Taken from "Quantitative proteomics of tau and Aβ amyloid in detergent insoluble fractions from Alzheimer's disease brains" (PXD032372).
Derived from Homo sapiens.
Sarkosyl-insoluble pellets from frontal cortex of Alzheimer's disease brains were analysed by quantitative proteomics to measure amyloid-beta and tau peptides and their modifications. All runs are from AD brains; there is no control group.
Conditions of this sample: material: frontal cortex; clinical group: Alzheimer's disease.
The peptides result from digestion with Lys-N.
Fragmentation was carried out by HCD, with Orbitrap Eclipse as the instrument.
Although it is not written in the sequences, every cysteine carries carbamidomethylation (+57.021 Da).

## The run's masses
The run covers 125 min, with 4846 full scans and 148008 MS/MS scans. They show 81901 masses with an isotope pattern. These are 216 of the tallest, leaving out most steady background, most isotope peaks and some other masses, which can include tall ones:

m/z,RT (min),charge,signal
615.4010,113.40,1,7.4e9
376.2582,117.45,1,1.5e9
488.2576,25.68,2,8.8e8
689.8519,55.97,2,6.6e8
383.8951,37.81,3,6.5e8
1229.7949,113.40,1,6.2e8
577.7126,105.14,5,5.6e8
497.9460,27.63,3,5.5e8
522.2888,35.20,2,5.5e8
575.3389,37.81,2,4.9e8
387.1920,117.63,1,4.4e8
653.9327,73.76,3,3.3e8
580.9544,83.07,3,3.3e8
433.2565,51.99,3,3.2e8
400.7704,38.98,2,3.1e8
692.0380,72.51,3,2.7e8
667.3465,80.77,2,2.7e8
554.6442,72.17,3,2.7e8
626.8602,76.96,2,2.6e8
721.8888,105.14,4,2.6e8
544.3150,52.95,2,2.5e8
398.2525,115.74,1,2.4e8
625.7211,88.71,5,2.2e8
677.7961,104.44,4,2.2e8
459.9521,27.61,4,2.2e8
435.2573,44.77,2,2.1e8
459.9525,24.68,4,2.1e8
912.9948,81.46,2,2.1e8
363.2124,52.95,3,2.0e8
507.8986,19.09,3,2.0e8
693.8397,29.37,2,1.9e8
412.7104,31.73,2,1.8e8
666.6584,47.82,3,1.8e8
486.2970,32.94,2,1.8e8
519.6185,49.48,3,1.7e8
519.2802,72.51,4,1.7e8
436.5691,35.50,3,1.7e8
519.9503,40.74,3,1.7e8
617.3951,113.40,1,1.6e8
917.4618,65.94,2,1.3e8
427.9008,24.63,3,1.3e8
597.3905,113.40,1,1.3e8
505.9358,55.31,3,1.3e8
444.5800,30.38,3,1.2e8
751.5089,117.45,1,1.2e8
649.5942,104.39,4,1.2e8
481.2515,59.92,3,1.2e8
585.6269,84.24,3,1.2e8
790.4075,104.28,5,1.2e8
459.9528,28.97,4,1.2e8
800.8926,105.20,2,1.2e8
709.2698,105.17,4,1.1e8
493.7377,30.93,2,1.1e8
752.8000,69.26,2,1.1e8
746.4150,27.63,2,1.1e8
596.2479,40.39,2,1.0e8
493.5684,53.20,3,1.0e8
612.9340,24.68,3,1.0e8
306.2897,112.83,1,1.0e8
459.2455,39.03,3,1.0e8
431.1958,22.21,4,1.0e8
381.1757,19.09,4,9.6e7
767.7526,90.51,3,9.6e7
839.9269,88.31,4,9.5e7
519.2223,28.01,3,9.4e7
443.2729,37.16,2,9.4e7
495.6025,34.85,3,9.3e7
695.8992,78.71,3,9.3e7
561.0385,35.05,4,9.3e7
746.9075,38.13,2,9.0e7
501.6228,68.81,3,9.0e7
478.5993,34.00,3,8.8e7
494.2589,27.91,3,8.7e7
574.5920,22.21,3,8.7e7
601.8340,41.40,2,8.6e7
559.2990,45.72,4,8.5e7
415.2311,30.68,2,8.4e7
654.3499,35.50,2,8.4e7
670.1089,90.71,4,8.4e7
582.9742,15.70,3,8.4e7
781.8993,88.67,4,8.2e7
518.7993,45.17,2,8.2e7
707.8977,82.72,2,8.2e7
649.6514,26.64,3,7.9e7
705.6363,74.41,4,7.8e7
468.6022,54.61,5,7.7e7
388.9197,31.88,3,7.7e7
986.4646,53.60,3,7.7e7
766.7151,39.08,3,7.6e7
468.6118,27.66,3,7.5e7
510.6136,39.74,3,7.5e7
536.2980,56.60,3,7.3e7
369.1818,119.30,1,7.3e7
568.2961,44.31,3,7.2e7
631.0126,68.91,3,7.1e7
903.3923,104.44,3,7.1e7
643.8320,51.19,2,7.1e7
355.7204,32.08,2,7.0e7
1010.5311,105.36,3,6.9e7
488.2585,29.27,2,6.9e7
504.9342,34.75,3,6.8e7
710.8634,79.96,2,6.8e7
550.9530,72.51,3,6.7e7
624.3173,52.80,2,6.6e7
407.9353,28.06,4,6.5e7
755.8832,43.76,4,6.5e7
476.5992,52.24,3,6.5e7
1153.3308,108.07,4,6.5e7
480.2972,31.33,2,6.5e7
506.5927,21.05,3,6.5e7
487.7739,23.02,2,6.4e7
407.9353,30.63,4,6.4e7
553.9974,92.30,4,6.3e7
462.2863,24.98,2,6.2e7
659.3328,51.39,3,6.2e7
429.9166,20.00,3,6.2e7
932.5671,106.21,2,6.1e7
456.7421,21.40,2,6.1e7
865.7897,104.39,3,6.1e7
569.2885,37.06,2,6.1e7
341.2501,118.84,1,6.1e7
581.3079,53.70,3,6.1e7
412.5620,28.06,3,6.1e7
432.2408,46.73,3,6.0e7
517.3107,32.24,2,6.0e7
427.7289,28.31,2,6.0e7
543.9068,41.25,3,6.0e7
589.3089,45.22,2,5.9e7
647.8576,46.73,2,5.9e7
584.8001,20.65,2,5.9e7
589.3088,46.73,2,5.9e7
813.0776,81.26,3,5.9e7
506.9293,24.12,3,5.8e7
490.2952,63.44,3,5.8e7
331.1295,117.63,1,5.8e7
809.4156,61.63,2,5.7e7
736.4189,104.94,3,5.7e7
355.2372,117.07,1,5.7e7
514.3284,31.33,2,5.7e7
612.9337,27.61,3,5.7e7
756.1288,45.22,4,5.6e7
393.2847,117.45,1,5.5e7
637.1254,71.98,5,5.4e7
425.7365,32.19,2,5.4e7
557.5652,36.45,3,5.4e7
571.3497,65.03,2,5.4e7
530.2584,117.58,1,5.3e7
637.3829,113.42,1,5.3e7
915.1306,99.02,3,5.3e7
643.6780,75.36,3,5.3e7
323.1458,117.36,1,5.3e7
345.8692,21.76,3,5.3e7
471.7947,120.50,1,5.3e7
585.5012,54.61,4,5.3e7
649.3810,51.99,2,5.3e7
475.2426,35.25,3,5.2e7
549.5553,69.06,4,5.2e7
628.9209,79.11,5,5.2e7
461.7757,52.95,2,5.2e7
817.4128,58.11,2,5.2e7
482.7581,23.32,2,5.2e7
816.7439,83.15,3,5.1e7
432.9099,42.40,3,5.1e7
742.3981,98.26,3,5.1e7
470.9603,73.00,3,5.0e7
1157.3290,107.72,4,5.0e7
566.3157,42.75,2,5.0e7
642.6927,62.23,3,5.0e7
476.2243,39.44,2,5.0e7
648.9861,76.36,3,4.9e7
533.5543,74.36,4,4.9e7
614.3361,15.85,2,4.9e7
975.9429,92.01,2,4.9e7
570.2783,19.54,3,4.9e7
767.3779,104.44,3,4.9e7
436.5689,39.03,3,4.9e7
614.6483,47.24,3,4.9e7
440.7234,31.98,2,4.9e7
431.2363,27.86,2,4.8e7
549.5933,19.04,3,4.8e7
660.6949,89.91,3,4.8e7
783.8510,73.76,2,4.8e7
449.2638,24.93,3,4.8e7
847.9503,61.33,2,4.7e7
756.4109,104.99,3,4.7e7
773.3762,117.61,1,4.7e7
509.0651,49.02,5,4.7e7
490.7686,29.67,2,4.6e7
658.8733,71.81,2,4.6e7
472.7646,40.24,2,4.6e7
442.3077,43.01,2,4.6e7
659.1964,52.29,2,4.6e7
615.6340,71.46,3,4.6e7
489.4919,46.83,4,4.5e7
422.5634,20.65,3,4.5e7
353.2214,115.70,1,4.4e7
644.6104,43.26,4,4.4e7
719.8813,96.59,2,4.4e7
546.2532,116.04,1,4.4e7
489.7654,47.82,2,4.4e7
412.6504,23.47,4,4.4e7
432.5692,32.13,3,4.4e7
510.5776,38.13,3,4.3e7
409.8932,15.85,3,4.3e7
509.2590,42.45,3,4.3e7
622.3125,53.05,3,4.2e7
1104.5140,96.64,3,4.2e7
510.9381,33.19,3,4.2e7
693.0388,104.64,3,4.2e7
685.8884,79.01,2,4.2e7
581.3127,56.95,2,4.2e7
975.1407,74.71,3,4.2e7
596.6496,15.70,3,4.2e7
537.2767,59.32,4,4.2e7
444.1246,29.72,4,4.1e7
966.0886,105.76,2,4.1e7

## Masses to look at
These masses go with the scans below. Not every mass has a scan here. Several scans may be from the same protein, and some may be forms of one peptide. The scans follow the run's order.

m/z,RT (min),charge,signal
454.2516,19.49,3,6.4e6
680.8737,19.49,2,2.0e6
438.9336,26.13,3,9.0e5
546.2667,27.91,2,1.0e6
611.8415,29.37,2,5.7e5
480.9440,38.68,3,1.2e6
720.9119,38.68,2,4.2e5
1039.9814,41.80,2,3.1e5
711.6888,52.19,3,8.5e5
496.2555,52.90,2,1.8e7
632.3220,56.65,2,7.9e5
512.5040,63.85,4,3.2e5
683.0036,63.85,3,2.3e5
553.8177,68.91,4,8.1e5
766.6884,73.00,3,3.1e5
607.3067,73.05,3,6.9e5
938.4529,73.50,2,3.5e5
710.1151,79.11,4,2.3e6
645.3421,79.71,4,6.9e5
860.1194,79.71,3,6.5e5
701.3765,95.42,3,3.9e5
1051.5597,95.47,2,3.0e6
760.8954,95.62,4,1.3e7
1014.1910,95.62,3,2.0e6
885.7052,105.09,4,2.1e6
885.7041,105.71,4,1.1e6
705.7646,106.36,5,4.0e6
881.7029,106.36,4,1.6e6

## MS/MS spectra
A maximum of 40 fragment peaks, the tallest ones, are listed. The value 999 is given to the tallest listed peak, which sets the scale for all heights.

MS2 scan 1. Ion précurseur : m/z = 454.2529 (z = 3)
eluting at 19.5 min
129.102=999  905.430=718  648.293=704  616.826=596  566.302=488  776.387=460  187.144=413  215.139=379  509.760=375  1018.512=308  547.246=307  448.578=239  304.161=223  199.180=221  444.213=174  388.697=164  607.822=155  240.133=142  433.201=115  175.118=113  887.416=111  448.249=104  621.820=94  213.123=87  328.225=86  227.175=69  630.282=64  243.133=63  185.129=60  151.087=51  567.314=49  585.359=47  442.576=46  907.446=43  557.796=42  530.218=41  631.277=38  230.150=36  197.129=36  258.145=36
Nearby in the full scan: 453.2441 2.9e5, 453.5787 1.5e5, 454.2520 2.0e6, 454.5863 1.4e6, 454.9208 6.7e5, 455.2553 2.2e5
Shortlist:
1. KTLIEKTNEER (99%)
Explained peaks:
175.118	y1
187.144	internal-TL-CO
197.129	internal-TL-H2O
199.180	internal-LI-CO
213.123	b2-NH3
215.139	internal-TL
227.175	internal-LI
230.150	b2
240.133	internal-EK-H2O
243.133	internal-IE
258.145	internal-EK
304.161	y2
328.225	internal-TLI
388.697	y6(2+)
433.201	y3
444.213	y7-H2O(2+)
448.249	p-H2O(3+)
448.578	p-NH3(3+)
509.760	y8(2+)
530.218	y4-NH3
547.246	y4
566.302	y9(2+)
585.359	b5
607.822	y10-H2O(2+)
616.826	y10(2+)
630.282	y5-H2O
648.293	y5
776.387	y6
887.416	y7-H2O
905.430	y7
1018.512	y8

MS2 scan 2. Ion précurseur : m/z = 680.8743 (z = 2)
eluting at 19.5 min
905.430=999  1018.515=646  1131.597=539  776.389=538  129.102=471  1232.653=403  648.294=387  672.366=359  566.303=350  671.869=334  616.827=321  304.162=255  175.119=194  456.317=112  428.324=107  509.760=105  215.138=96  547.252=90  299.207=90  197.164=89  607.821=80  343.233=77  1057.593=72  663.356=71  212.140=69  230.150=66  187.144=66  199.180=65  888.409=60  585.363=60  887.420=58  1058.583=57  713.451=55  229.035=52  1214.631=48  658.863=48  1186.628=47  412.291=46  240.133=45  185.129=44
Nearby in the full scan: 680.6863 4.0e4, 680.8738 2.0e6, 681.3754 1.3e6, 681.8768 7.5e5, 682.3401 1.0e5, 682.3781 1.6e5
Same neutral mass as scan 1, in a different charge state and at about the same time. Shared peaks include that scan's y4, y5, y6, y7, y8, y8(2+), y9(2+) and y10(2+).
Shortlist:
1. KTLIEKTNEER (99%)
Explained peaks:
175.119	y1
187.144	internal-TL-CO
212.140	b2-H2O
215.138	internal-TL
230.150	b2
304.162	y2
343.233	b3
428.324	a4
456.317	b4
509.760	y8(2+)
547.252	y4
566.303	y9(2+)
585.363	b5
607.821	y10-H2O(2+)
616.827	y10(2+)
648.294	y5
671.869	p-H2O(2+)
672.366	p-NH3(2+)
713.451	b6
776.389	y6
887.420	y7-H2O
888.409	y7-NH3
905.430	y7
1018.515	y8
1057.593	b9
1131.597	y9
1186.628	b10
1214.631	y10-H2O
1232.653	y10

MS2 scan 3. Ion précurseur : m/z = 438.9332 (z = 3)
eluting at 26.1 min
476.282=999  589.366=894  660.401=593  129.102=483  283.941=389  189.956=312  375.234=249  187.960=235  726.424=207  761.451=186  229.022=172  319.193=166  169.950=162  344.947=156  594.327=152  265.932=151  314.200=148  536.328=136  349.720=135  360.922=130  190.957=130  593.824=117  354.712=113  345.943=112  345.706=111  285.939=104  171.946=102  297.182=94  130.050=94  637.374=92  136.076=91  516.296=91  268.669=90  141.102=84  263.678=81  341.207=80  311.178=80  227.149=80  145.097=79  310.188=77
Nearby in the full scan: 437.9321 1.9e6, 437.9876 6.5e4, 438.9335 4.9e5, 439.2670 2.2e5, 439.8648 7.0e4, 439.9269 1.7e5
Shortlist:
1. KRAPTTALTLRS (99%)
Explained peaks:
227.149	b4(2+)
268.669	b5-H2O(2+)
319.193	b6-H2O(2+)
354.712	b7-H2O(2+)
375.234	y3
476.282	y4
536.328	b5-H2O
589.366	y5
637.374	b6-H2O
660.401	y6
726.424	b7
761.451	y7

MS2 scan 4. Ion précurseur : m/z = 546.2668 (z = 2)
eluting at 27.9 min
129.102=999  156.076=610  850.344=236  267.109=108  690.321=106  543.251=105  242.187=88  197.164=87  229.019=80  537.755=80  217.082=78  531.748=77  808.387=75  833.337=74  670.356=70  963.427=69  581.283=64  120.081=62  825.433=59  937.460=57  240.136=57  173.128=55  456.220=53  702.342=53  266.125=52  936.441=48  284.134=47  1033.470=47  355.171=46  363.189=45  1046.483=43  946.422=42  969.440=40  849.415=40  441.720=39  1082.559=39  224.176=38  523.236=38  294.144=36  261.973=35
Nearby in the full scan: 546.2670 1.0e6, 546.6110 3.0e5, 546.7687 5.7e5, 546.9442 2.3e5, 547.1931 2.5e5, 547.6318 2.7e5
Shortlist:
1. KLCFSTAQH (99%)
Explained peaks:
120.081	immonium F
156.076	y1
224.176	b2-H2O
242.187	b2
266.125	y2-H2O
267.109	y2-NH3
284.134	y2
355.171	y3
456.220	y4
537.755	p-NH3(2+)
543.251	y5
690.321	y6
808.387	b7
833.337	y7-NH3
850.344	y7
946.422	y8-NH3
963.427	y8

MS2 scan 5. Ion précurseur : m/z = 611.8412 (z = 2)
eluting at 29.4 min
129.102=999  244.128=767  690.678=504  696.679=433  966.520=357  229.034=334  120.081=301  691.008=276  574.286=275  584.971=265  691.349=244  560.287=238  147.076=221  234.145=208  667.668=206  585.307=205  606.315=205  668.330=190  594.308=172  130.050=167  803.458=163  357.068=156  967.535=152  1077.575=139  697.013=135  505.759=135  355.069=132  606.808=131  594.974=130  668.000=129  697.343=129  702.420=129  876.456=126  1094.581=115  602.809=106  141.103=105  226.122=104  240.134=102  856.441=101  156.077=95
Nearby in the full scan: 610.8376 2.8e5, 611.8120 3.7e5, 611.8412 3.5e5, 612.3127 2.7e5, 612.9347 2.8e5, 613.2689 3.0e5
Shortlist:
1. KQYTGINAISK (99%)
Explained peaks:
129.102	y1-H2O
234.145	y2
240.134	b2-NH3
560.287	b5-H2O
702.420	y7
803.458	y8
876.456	b8
966.520	y9
1094.581	y10

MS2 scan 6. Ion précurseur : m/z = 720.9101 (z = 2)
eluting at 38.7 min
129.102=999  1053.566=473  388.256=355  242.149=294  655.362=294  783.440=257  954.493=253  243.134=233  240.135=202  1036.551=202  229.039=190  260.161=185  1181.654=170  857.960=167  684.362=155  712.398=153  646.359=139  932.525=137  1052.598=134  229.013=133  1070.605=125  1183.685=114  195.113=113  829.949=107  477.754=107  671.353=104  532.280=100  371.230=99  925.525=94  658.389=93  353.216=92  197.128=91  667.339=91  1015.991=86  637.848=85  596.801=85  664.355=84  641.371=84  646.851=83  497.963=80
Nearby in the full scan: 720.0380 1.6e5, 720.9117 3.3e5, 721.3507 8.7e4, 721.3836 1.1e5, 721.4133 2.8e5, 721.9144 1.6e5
Shortlist:
1. KEIQNAVNGVKQI (99%)
Explained peaks:
240.135	b2-H2O
242.149	y2-H2O
243.134	y2-NH3
260.161	y2
353.216	b3-H2O
371.230	b3
388.256	y3
477.754	b9(2+)
641.371	y6-NH3
646.359	b12-H2O(2+)
646.851	b12-NH3(2+)
655.362	b12(2+)
658.389	y6
667.339	b6-NH3
684.362	b6
712.398	p-NH3(2+)
783.440	b7
925.525	y9-NH3
954.493	b9
1036.551	b10-NH3
1053.566	b10
1070.605	y10
1181.654	b11
1183.685	y11

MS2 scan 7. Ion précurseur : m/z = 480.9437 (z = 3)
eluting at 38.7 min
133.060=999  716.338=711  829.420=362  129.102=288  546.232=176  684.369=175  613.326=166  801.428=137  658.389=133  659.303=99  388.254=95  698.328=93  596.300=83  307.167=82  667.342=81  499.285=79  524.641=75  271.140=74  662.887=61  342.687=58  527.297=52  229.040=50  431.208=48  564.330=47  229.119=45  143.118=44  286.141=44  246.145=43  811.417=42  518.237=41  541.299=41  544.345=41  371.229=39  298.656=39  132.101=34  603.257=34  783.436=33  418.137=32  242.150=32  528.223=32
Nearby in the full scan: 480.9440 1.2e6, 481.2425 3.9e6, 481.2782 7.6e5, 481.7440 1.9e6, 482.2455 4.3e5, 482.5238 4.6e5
The same neutral mass as scan 6, in a different charge state and at about the same time. The peaks in common include that scan's b3, b6, b7, y3 and y6.
Shortlist:
1. KEIQNAVNGVKQI (99%)
Explained peaks:
132.101	y1
242.150	y2-H2O
271.140	internal-VNG
298.656	b5-NH3(2+)
307.167	b5(2+)
342.687	b6(2+)
371.229	b3
388.254	y3
499.285	b4
544.345	y5
596.300	b5-NH3
613.326	b5
658.389	y6
667.342	b6-NH3
684.369	b6
783.436	b7
Probably co-isolated: KCAADLGLN (2+), giving y1 133.060, y2 246.145, b4 431.208, b5 546.232, b7 716.338, b8 829.420

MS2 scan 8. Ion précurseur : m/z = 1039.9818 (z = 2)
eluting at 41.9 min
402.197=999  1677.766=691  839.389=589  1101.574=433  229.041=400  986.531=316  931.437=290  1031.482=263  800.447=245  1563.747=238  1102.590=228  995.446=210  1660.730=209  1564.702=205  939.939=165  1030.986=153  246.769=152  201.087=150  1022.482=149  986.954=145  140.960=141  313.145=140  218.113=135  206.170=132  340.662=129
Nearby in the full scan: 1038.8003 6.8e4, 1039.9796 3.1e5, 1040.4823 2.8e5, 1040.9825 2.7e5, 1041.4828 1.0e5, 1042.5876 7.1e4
Shortlist:
1. KCREILSVDCSTNNPSQA (90%)
Explained peaks:
201.087	y2-NH3
218.113	y2
402.197	y4
800.447	b6
839.389	b14(2+)
931.437	b16(2+)
986.531	b8
986.954	b17-NH3(2+)
995.446	b17(2+)
1030.986	p-H2O(2+)
1031.482	p-NH3(2+)
1101.574	b9
1563.747	b13
1660.730	b14-NH3
1677.766	b14

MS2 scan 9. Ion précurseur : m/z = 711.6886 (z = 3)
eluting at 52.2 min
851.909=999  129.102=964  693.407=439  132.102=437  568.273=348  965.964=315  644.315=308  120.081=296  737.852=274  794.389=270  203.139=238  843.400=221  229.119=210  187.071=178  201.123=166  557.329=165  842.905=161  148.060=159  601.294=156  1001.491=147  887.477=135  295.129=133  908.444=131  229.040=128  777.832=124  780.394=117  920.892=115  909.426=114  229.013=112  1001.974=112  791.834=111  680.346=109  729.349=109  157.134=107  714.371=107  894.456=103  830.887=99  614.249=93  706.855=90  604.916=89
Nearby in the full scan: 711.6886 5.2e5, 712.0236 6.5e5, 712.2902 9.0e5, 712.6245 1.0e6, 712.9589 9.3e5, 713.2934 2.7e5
Shortlist:
1. KVETVKSDNKDDDIDIDAI (99%)
Explained peaks:
132.102	y1
187.071	internal-DA
201.123	internal-TV
203.139	y2
229.119	internal-VE
557.329	b5
680.346	b12(2+)
729.349	b13-NH3(2+)
737.852	b13(2+)
794.389	b14(2+)
842.905	b15-H2O(2+)
843.400	b15-NH3(2+)
851.909	b15(2+)
887.477	b8
908.444	b16(2+)
965.964	b17(2+)
1001.491	b18(2+)

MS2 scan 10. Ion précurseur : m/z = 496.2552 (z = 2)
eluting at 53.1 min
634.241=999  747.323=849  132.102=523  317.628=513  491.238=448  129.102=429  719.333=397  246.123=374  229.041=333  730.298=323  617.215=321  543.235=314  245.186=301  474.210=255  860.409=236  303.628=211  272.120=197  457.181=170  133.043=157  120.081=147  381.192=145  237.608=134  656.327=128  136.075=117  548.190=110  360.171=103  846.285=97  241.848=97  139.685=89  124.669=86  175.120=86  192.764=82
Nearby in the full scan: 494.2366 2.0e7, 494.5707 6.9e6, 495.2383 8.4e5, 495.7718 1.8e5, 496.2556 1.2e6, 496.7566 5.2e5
Shortlist:
1. KACNCLLL (99%)
Explained peaks:
132.102	y1
133.043	immonium C(cam)
237.608	b4(2+)
245.186	y2
317.628	b5(2+)
360.171	b3
457.181	b4-NH3
474.210	b4
548.190	internal-CNCL
617.215	b5-NH3
634.241	b5
719.333	a6
730.298	b6-NH3
747.323	b6
860.409	b7

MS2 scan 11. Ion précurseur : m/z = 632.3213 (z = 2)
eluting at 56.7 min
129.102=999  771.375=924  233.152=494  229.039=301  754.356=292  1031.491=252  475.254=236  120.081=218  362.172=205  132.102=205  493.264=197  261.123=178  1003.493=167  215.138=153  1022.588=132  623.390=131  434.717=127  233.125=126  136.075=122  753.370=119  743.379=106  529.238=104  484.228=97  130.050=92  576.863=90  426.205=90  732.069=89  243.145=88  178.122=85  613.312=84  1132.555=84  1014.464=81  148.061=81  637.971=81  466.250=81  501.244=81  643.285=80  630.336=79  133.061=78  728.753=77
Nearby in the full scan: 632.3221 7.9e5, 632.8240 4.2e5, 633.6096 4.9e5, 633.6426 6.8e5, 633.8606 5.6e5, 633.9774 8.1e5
Shortlist:
1. KNPNGPYPYTL (99%)
Explained peaks:
132.102	y1
136.075	immonium Y
215.138	y2-H2O
233.152	y2
243.145	b2
261.123	internal-PY
362.172	internal-PYT
426.205	b8-NH3(2+)
434.717	b8(2+)
475.254	y4-H2O
493.264	y4
529.238	internal-PNGPY
743.379	a7
753.370	y6
754.356	b7-NH3
771.375	b7
1003.493	y9-H2O
1014.464	b9-NH3
1031.491	b9
1132.555	b10

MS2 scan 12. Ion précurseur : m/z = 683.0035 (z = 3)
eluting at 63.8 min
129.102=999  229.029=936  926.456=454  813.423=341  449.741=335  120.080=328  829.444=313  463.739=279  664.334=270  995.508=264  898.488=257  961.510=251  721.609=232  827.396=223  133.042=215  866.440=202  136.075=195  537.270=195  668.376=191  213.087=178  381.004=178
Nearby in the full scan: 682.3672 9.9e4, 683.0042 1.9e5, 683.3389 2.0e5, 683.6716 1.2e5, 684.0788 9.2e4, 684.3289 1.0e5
Shortlist:
1. KERYSYVCPDLVKEFN (90%)
Explained peaks:
120.080	immonium F
133.042	immonium C(cam)
136.075	immonium Y
463.739	b7(2+)
537.270	y4
664.334	b5
827.396	b6
926.456	b7
961.510	y8

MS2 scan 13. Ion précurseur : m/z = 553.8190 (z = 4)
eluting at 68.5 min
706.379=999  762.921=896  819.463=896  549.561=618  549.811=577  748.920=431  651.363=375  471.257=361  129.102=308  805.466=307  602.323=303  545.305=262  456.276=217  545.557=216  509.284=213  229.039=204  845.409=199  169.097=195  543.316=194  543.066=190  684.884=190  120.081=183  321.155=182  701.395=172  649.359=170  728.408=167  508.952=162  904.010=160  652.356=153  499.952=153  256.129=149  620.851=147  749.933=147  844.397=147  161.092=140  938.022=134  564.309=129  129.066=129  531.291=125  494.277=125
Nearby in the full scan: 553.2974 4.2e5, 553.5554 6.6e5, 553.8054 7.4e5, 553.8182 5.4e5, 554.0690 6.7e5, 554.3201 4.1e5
Shortlist:
1. KLRRELDESLQVAERLTR (60%)
Explained peaks:
456.276	b7(2+)
543.316	y9(2+)
549.561	p-NH3(4+)
549.811	p-NH3(4+) isotope
564.309	b9(2+)
620.851	b10(2+)
651.363	y11(2+)
684.884	b11(2+)
728.408	y6-NH3
904.010	b15-NH3(2+)

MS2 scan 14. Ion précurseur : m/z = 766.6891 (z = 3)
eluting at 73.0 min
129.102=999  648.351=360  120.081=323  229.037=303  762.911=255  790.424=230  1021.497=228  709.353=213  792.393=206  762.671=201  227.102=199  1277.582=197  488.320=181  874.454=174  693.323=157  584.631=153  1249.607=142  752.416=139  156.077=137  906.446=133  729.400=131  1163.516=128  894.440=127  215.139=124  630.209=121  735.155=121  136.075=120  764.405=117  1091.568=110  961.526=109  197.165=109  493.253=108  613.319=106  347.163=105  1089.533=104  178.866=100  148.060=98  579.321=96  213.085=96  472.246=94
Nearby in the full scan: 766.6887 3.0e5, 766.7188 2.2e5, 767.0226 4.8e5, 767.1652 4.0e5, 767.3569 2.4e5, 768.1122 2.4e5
Shortlist:
1. KFVLCPECENPETDLHVNP (90%)
Explained peaks:
120.081	immonium F
213.085	y2-NH3
488.320	b4
579.321	y5
648.351	b5
874.454	b7
906.446	y8-H2O
1021.497	y9
1163.516	b9
1277.582	b10

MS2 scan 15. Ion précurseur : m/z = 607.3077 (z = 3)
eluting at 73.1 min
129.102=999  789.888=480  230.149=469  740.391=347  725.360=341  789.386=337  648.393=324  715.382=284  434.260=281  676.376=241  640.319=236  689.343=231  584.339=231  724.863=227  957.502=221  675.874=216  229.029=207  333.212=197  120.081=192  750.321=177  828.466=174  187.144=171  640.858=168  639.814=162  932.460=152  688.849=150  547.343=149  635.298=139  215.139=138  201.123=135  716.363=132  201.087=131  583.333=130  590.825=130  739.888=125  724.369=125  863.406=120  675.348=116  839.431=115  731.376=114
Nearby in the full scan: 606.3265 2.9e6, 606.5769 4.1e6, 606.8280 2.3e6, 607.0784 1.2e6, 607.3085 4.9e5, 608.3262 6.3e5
Shortlist:
1. KLDNLMLELDGTENKS (90%)
Explained peaks:
584.339	b5
635.298	y6
675.348	y12(2+)
715.382	b6
750.321	y7
828.466	b7
863.406	y8
957.502	b8

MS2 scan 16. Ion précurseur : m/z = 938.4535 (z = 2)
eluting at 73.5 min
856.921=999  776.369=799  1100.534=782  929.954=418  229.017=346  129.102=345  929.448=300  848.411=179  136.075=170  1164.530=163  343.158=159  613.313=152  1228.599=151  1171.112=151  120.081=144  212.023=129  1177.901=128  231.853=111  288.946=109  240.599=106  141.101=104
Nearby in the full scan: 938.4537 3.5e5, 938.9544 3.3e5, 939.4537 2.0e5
Shortlist:
1. (+42.01)-SVNVNRSVSDQFYRY (90%)
Explained peaks:
120.081	immonium F
136.075	immonium Y
343.158	b3
776.369	y5
929.448	p-H2O(2+)
929.954	p-NH3(2+)
1100.534	b10
1164.530	y9
1228.599	b11

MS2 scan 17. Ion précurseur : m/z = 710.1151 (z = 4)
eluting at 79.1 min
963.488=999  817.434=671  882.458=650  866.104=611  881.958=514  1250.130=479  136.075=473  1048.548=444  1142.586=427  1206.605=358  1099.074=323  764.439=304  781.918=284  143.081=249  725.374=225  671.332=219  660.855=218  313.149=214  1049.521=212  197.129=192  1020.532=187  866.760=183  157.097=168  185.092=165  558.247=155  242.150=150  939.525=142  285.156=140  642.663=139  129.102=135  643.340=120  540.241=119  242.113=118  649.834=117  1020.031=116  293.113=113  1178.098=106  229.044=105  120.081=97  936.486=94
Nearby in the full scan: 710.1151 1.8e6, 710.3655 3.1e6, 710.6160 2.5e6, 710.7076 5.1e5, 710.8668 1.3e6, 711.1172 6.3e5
Shortlist:
1. AAVPSGASTGIYEALELRDGDKQRYLG (99%)
Explained peaks:
136.075	immonium Y
143.081	b2
157.097	internal-PS-CO
185.092	internal-PS
197.129	internal-VP
242.113	internal-PSG
242.150	b3
293.113	internal-YE
313.149	internal-PSGA
642.663	y16(3+)
649.834	y24(4+)
660.855	y11(2+)
725.374	y12(2+)
764.439	y6
781.918	y13(2+)
817.434	y14(2+)
866.104	y24(3+)
881.958	y15(2+)
882.458	y15(2+) isotope
936.486	y8
963.488	y16(2+)
1020.031	y17(2+)
1020.532	y17(2+) isotope
1048.548	y18(2+)
1099.074	y19(2+)
1142.586	y20(2+)
1178.098	y21(2+)
1206.605	y22(2+)
1250.130	y23(2+)

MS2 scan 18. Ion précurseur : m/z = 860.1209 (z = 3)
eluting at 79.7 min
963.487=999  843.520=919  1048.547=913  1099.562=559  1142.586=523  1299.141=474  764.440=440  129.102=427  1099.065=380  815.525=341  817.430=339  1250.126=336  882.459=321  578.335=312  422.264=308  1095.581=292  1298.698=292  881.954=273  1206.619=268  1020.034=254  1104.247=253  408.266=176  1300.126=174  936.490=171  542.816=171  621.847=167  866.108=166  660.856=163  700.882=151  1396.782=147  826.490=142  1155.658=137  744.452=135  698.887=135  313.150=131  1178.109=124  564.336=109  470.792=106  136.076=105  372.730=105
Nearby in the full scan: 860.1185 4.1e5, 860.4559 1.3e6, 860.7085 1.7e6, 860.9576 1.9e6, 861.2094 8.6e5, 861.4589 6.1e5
Shortlist:
1. KGLFRAAVPSGASTGIYEALELRDG (90%)
Explained peaks:
136.076	immonium Y
313.150	internal-PSGA
372.730	b7(2+)
422.264	b8(2+)
470.792	b9(2+)
542.816	b11(2+)
578.335	b12(2+)
621.847	b13(2+)
700.882	b15(2+)
744.452	b7
815.525	a8
817.430	y24(3+)
826.490	b8-NH3
843.520	b8
1155.658	b12

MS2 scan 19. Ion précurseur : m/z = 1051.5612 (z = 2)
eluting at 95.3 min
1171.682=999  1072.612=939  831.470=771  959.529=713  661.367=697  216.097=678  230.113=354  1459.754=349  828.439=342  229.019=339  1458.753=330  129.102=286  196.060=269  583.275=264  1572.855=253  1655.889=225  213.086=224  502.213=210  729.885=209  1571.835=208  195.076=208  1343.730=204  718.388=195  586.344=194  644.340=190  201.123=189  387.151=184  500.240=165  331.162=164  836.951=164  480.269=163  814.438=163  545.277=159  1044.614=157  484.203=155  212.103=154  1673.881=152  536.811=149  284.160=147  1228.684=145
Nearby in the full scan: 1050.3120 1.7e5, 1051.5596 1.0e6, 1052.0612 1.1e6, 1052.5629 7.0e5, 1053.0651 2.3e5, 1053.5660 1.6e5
Shortlist:
1. KFTANVGIQIVGDDLTVTNP (99%)
Explained peaks:
201.123	internal-TV
212.103	y2-H2O
213.086	y2-NH3
216.097	internal-TN
230.113	y2
331.162	y3
387.151	internal-VGDD
536.811	b10(2+)
545.277	b5-NH3
586.344	b11(2+)
644.340	b6-NH3
661.367	b6
718.388	b7
729.885	b14(2+)
814.438	b8-NH3
828.439	b16-NH3(2+)
831.470	b8
836.951	b16(2+)
959.529	b9
1044.614	a10
1072.612	b10
1171.682	b11
1343.730	b13
1458.753	b14
1459.754	b14 isotope
1571.835	b15

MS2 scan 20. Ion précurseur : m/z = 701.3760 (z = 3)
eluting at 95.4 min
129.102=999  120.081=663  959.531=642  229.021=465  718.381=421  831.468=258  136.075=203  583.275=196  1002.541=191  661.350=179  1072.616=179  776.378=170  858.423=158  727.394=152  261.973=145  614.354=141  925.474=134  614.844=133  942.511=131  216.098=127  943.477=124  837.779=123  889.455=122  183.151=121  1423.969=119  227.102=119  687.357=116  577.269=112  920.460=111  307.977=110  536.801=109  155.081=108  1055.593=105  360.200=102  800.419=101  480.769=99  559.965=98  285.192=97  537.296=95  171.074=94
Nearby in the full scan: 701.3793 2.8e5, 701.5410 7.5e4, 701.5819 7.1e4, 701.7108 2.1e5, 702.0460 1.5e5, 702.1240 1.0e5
The same neutral mass as scan 19, in a different charge state and at about the same time. Shared peaks include that scan's b7, b8, b9, b10 and b10(2+).
Shortlist:
1. KFTANVGIQIVGDDLTVTNP (90%)
Explained peaks:
120.081	immonium F
536.801	b10(2+)
614.844	b12(2+)
661.350	b6
718.381	b7
831.468	b8
942.511	b9-NH3
959.531	b9
1055.593	b10-NH3
1072.616	b10

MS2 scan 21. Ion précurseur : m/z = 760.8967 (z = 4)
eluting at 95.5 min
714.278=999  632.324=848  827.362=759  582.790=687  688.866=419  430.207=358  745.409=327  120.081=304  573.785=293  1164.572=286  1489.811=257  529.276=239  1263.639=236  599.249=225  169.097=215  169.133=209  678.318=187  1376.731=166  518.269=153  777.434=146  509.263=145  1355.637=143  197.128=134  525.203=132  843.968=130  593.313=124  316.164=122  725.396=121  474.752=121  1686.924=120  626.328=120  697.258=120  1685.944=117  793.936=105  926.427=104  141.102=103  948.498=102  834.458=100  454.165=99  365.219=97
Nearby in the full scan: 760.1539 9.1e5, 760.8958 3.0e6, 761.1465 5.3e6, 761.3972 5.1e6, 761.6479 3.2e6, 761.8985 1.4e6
Shortlist:
1. KRMFESENKILSKEGVIHFLELYET (60%)
Explained peaks:
120.081	immonium F
573.785	y9-H2O(2+)
582.790	y9(2+)
593.313	b15(3+)
626.328	b16(3+)
632.324	b10(2+)
688.866	b11(2+)
1164.572	y9
1263.639	b10
1376.731	b11

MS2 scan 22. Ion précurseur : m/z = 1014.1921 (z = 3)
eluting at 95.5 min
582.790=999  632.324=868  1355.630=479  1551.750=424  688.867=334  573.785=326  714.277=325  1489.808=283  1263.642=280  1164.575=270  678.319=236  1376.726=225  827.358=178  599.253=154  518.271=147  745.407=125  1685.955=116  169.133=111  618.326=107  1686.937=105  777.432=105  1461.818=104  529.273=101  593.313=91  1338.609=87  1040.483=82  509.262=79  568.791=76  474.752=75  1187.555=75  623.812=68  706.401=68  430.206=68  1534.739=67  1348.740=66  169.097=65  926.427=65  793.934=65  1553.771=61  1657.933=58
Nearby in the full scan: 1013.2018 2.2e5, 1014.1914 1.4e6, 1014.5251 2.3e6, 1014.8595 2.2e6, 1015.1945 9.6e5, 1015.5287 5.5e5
Shortlist:
1. KRMFESENKILSKEGVIHFLELYET (55%)
Explained peaks:
573.785	y9-H2O(2+)
582.790	y9(2+)
623.812	b10-NH3(2+)
632.324	b10(2+)
688.867	b11(2+)
1164.575	y9
1263.642	b10
1376.726	b11

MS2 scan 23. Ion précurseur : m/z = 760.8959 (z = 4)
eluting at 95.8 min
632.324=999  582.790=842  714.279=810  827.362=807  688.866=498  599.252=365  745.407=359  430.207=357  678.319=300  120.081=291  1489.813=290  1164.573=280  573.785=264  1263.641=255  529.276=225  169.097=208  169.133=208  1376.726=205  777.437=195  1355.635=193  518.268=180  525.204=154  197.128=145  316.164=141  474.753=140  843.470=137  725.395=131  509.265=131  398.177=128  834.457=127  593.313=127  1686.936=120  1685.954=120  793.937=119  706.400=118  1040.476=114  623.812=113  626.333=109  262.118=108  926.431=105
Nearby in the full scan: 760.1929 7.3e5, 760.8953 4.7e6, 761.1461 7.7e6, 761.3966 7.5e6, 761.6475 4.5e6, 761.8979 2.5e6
Shortlist:
1. KRMFESENKILSKEGVIHFLELYET (60%)
Explained peaks:
120.081	immonium F
573.785	y9-H2O(2+)
582.790	y9(2+)
593.313	b15(3+)
623.812	b10-NH3(2+)
626.333	b16(3+)
632.324	b10(2+)
688.866	b11(2+)
1164.573	y9
1263.641	b10
1376.726	b11

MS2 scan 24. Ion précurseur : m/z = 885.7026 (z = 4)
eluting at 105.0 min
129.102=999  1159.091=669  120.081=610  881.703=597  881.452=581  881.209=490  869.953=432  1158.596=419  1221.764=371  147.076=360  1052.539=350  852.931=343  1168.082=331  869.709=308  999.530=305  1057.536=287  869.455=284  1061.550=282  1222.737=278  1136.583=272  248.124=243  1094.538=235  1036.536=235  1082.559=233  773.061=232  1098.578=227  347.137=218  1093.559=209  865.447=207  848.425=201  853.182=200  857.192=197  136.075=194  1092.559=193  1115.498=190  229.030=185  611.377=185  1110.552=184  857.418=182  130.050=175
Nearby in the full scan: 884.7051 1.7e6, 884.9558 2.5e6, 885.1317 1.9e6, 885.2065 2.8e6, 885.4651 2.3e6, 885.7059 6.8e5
Shortlist:
1. KLAMQEFMILPVGAESFRDAM(+15.99)RLGAEVYHTL (60%)
Explained peaks:
120.081	immonium F
136.075	immonium Y
869.709	p-CH4SO(4+)
869.953	p-CH4SO(4+) isotope
881.209	p-H2O(4+)
881.452	p-NH3(4+)
881.703	p-NH3(4+) isotope
1057.536	b28(3+)
1082.559	b19(2+)
1092.559	b9
1093.559	b9 isotope
1110.552	y20-H2O(2+)
1168.082	y21(2+)

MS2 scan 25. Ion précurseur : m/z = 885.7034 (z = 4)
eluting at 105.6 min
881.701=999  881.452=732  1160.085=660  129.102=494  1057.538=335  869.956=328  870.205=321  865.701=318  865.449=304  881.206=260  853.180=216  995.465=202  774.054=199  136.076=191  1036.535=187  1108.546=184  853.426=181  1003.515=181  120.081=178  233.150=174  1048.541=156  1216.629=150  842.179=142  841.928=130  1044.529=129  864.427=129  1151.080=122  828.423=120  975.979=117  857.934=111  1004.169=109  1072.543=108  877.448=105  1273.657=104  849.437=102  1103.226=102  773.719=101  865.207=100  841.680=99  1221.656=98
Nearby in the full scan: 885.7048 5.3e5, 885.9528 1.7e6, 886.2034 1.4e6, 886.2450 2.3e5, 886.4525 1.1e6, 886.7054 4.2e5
Shortlist:
1. KLAM(+15.99)QEFMILPVGAESFRDAMRLGAEVYHTL (55%)
Explained peaks:
120.081	immonium F
136.076	immonium Y
233.150	y2
773.719	y21(3+)
774.054	y21(3+) isotope
864.427	b7
881.206	p-H2O(4+)
881.452	b16(2+)
995.465	b8
1057.538	b28(3+)
1103.226	b29(3+)
1108.546	b9
1151.080	y21-H2O(2+)
1160.085	y21(2+)
1216.629	y22(2+)
1221.656	b10

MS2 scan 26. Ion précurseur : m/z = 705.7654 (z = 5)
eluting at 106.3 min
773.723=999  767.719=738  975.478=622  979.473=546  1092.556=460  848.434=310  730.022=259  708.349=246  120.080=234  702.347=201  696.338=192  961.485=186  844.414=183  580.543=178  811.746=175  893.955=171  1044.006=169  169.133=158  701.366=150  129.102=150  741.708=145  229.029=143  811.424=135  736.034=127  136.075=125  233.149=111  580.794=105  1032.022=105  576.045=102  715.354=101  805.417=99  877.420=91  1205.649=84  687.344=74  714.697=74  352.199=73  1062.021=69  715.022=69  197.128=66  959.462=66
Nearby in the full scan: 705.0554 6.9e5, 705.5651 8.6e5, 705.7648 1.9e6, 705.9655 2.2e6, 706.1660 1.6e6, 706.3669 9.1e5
Shortlist:
1. KLAMQEFMILPVGAESFRDAMRLGAEVYHTL isolated at M+1 (60%)
Explained peaks:
120.080	immonium F
136.075	immonium Y
169.133	internal-PV-CO
197.128	internal-PV
233.149	y2
352.199	y3-H2O
701.366	b6
708.349	y19(3+)
773.723	y21(3+)
811.424	y22(3+)
848.434	b7
979.473	b8
1062.021	y19(2+)
1092.556	b9
1205.649	b10

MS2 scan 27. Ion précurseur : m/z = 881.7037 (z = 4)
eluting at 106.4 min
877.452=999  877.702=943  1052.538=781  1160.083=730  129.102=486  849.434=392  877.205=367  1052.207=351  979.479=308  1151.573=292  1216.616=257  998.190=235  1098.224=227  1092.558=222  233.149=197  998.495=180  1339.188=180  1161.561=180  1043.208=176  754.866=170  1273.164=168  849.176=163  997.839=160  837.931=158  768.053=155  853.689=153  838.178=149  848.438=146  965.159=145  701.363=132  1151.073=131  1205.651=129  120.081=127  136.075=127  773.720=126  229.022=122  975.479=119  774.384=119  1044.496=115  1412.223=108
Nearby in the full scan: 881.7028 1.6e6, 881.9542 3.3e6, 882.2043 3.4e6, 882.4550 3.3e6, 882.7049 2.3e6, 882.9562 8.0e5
Shortlist:
1. KLAMQEFMILPVGAESFRDAMRLGAEVYHTL (90%)
Explained peaks:
120.081	immonium F
136.075	immonium Y
233.149	y2
701.363	b6
773.720	y21(3+)
848.438	b7
877.205	p-H2O(4+)
877.452	p-NH3(4+)
877.702	p-NH3(4+) isotope
979.479	b8
997.839	b27(3+)
1052.207	b28(3+)
1052.538	b28(3+) isotope
1092.558	b9
1151.073	y21-H2O(2+)
1151.573	y21-NH3(2+)
1160.083	y21(2+)
1205.651	b10
1216.616	y22(2+)
1273.164	y23(2+)
1412.223	y25(2+)

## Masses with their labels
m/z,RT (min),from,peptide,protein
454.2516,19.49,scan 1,KTLIEKTNEER,CLU
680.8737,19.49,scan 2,KTLIEKTNEER,CLU
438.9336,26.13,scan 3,KRAPTTALTLRS,SHANK2
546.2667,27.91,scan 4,KLCFSTAQH,HNRNPL
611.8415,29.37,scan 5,KQYTGINAISK,ACTR3
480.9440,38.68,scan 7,KEIQNAVNGVKQI,CLU
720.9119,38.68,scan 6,KEIQNAVNGVKQI,CLU
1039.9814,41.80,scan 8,KCREILSVDCSTNNPSQA,CLU
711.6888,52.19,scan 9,KVETVKSDNKDDDIDIDAI,EIF5
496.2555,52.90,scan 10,KACNCLLL,ENO2 (or a close relative)
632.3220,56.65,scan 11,KNPNGPYPYTL,HNRNPL
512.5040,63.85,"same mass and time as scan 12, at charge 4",KERYSYVCPDLVKEFN,ACTR3
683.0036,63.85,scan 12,KERYSYVCPDLVKEFN,ACTR3
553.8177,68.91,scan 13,KLRRELDESLQVAERLTR (uncertain),"CLU, if the peptide is right"
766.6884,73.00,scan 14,KFVLCPECENPETDLHVNP,EIF5
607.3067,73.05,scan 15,KLDNLMLELDGTENKS,ENO2
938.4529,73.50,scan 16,(+42.01)-SVNVNRSVSDQFYRY,EIF5
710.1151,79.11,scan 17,AAVPSGASTGIYEALELRDGDKQRYLG,ENO2
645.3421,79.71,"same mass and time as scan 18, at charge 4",KGLFRAAVPSGASTGIYEALELRDG,ENO2
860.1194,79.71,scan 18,KGLFRAAVPSGASTGIYEALELRDG,ENO2
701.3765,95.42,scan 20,KFTANVGIQIVGDDLTVTNP,ENO2
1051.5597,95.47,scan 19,KFTANVGIQIVGDDLTVTNP,ENO2
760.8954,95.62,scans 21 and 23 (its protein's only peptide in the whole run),KRMFESENKILSKEGVIHFLELYET (uncertain),"TARBP1, if the peptide is right (rests on one peptide)"
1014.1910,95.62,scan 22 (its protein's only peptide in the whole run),KRMFESENKILSKEGVIHFLELYET (uncertain),"TARBP1, if the peptide is right (rests on one peptide)"
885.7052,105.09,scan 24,KLAMQEFMILPVGAESFRDAM(+15.99)RLGAEVYHTL (uncertain),"ENO2, if the peptide is right"
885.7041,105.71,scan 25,KLAM(+15.99)QEFMILPVGAESFRDAMRLGAEVYHTL (uncertain),"ENO2, if the peptide is right"
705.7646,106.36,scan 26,KLAMQEFMILPVGAESFRDAMRLGAEVYHTL isolated at M+1 (uncertain),"ENO2, if the peptide is right"
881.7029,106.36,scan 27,KLAMQEFMILPVGAESFRDAMRLGAEVYHTL,ENO2

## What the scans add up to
- Scans 1, 2, 6, 7 and 8: 3 peptides of Clusterin (CLU, P10909). These scans cover residues 44-67 and 304-321 of its 449 residues. Scan 13 may belong here too.
- Scans 4 and 11: 2 peptides of Heterogeneous nuclear ribonucleoprotein L (HNRNPL, P14866). These scans cover residues 568-587 of its 589 residues.
- Scans 5 and 12: 2 peptides of Actin-related protein 3 (ACTR3, P61158). These scans cover residues 228-243 and 254-264 of its 418 residues.
- Scans 9, 14 and 16: 3 peptides of Eukaryotic translation initiation factor 5 (EIF5, P55010). These scans cover residues 2-16, 95-113 and 413-431 of its 431 residues.
- Scans 10, 15, 17, 18, 19, 20 and 27: 6 peptides of Gamma-enolase (ENO2, P09104). These scans cover residues 28-59, 89-104, 162-192, 306-325 and 335-342 of its 434 residues. 1 of the peptides could also come from a close relative. Scans 24, 25 and 26 may belong here too.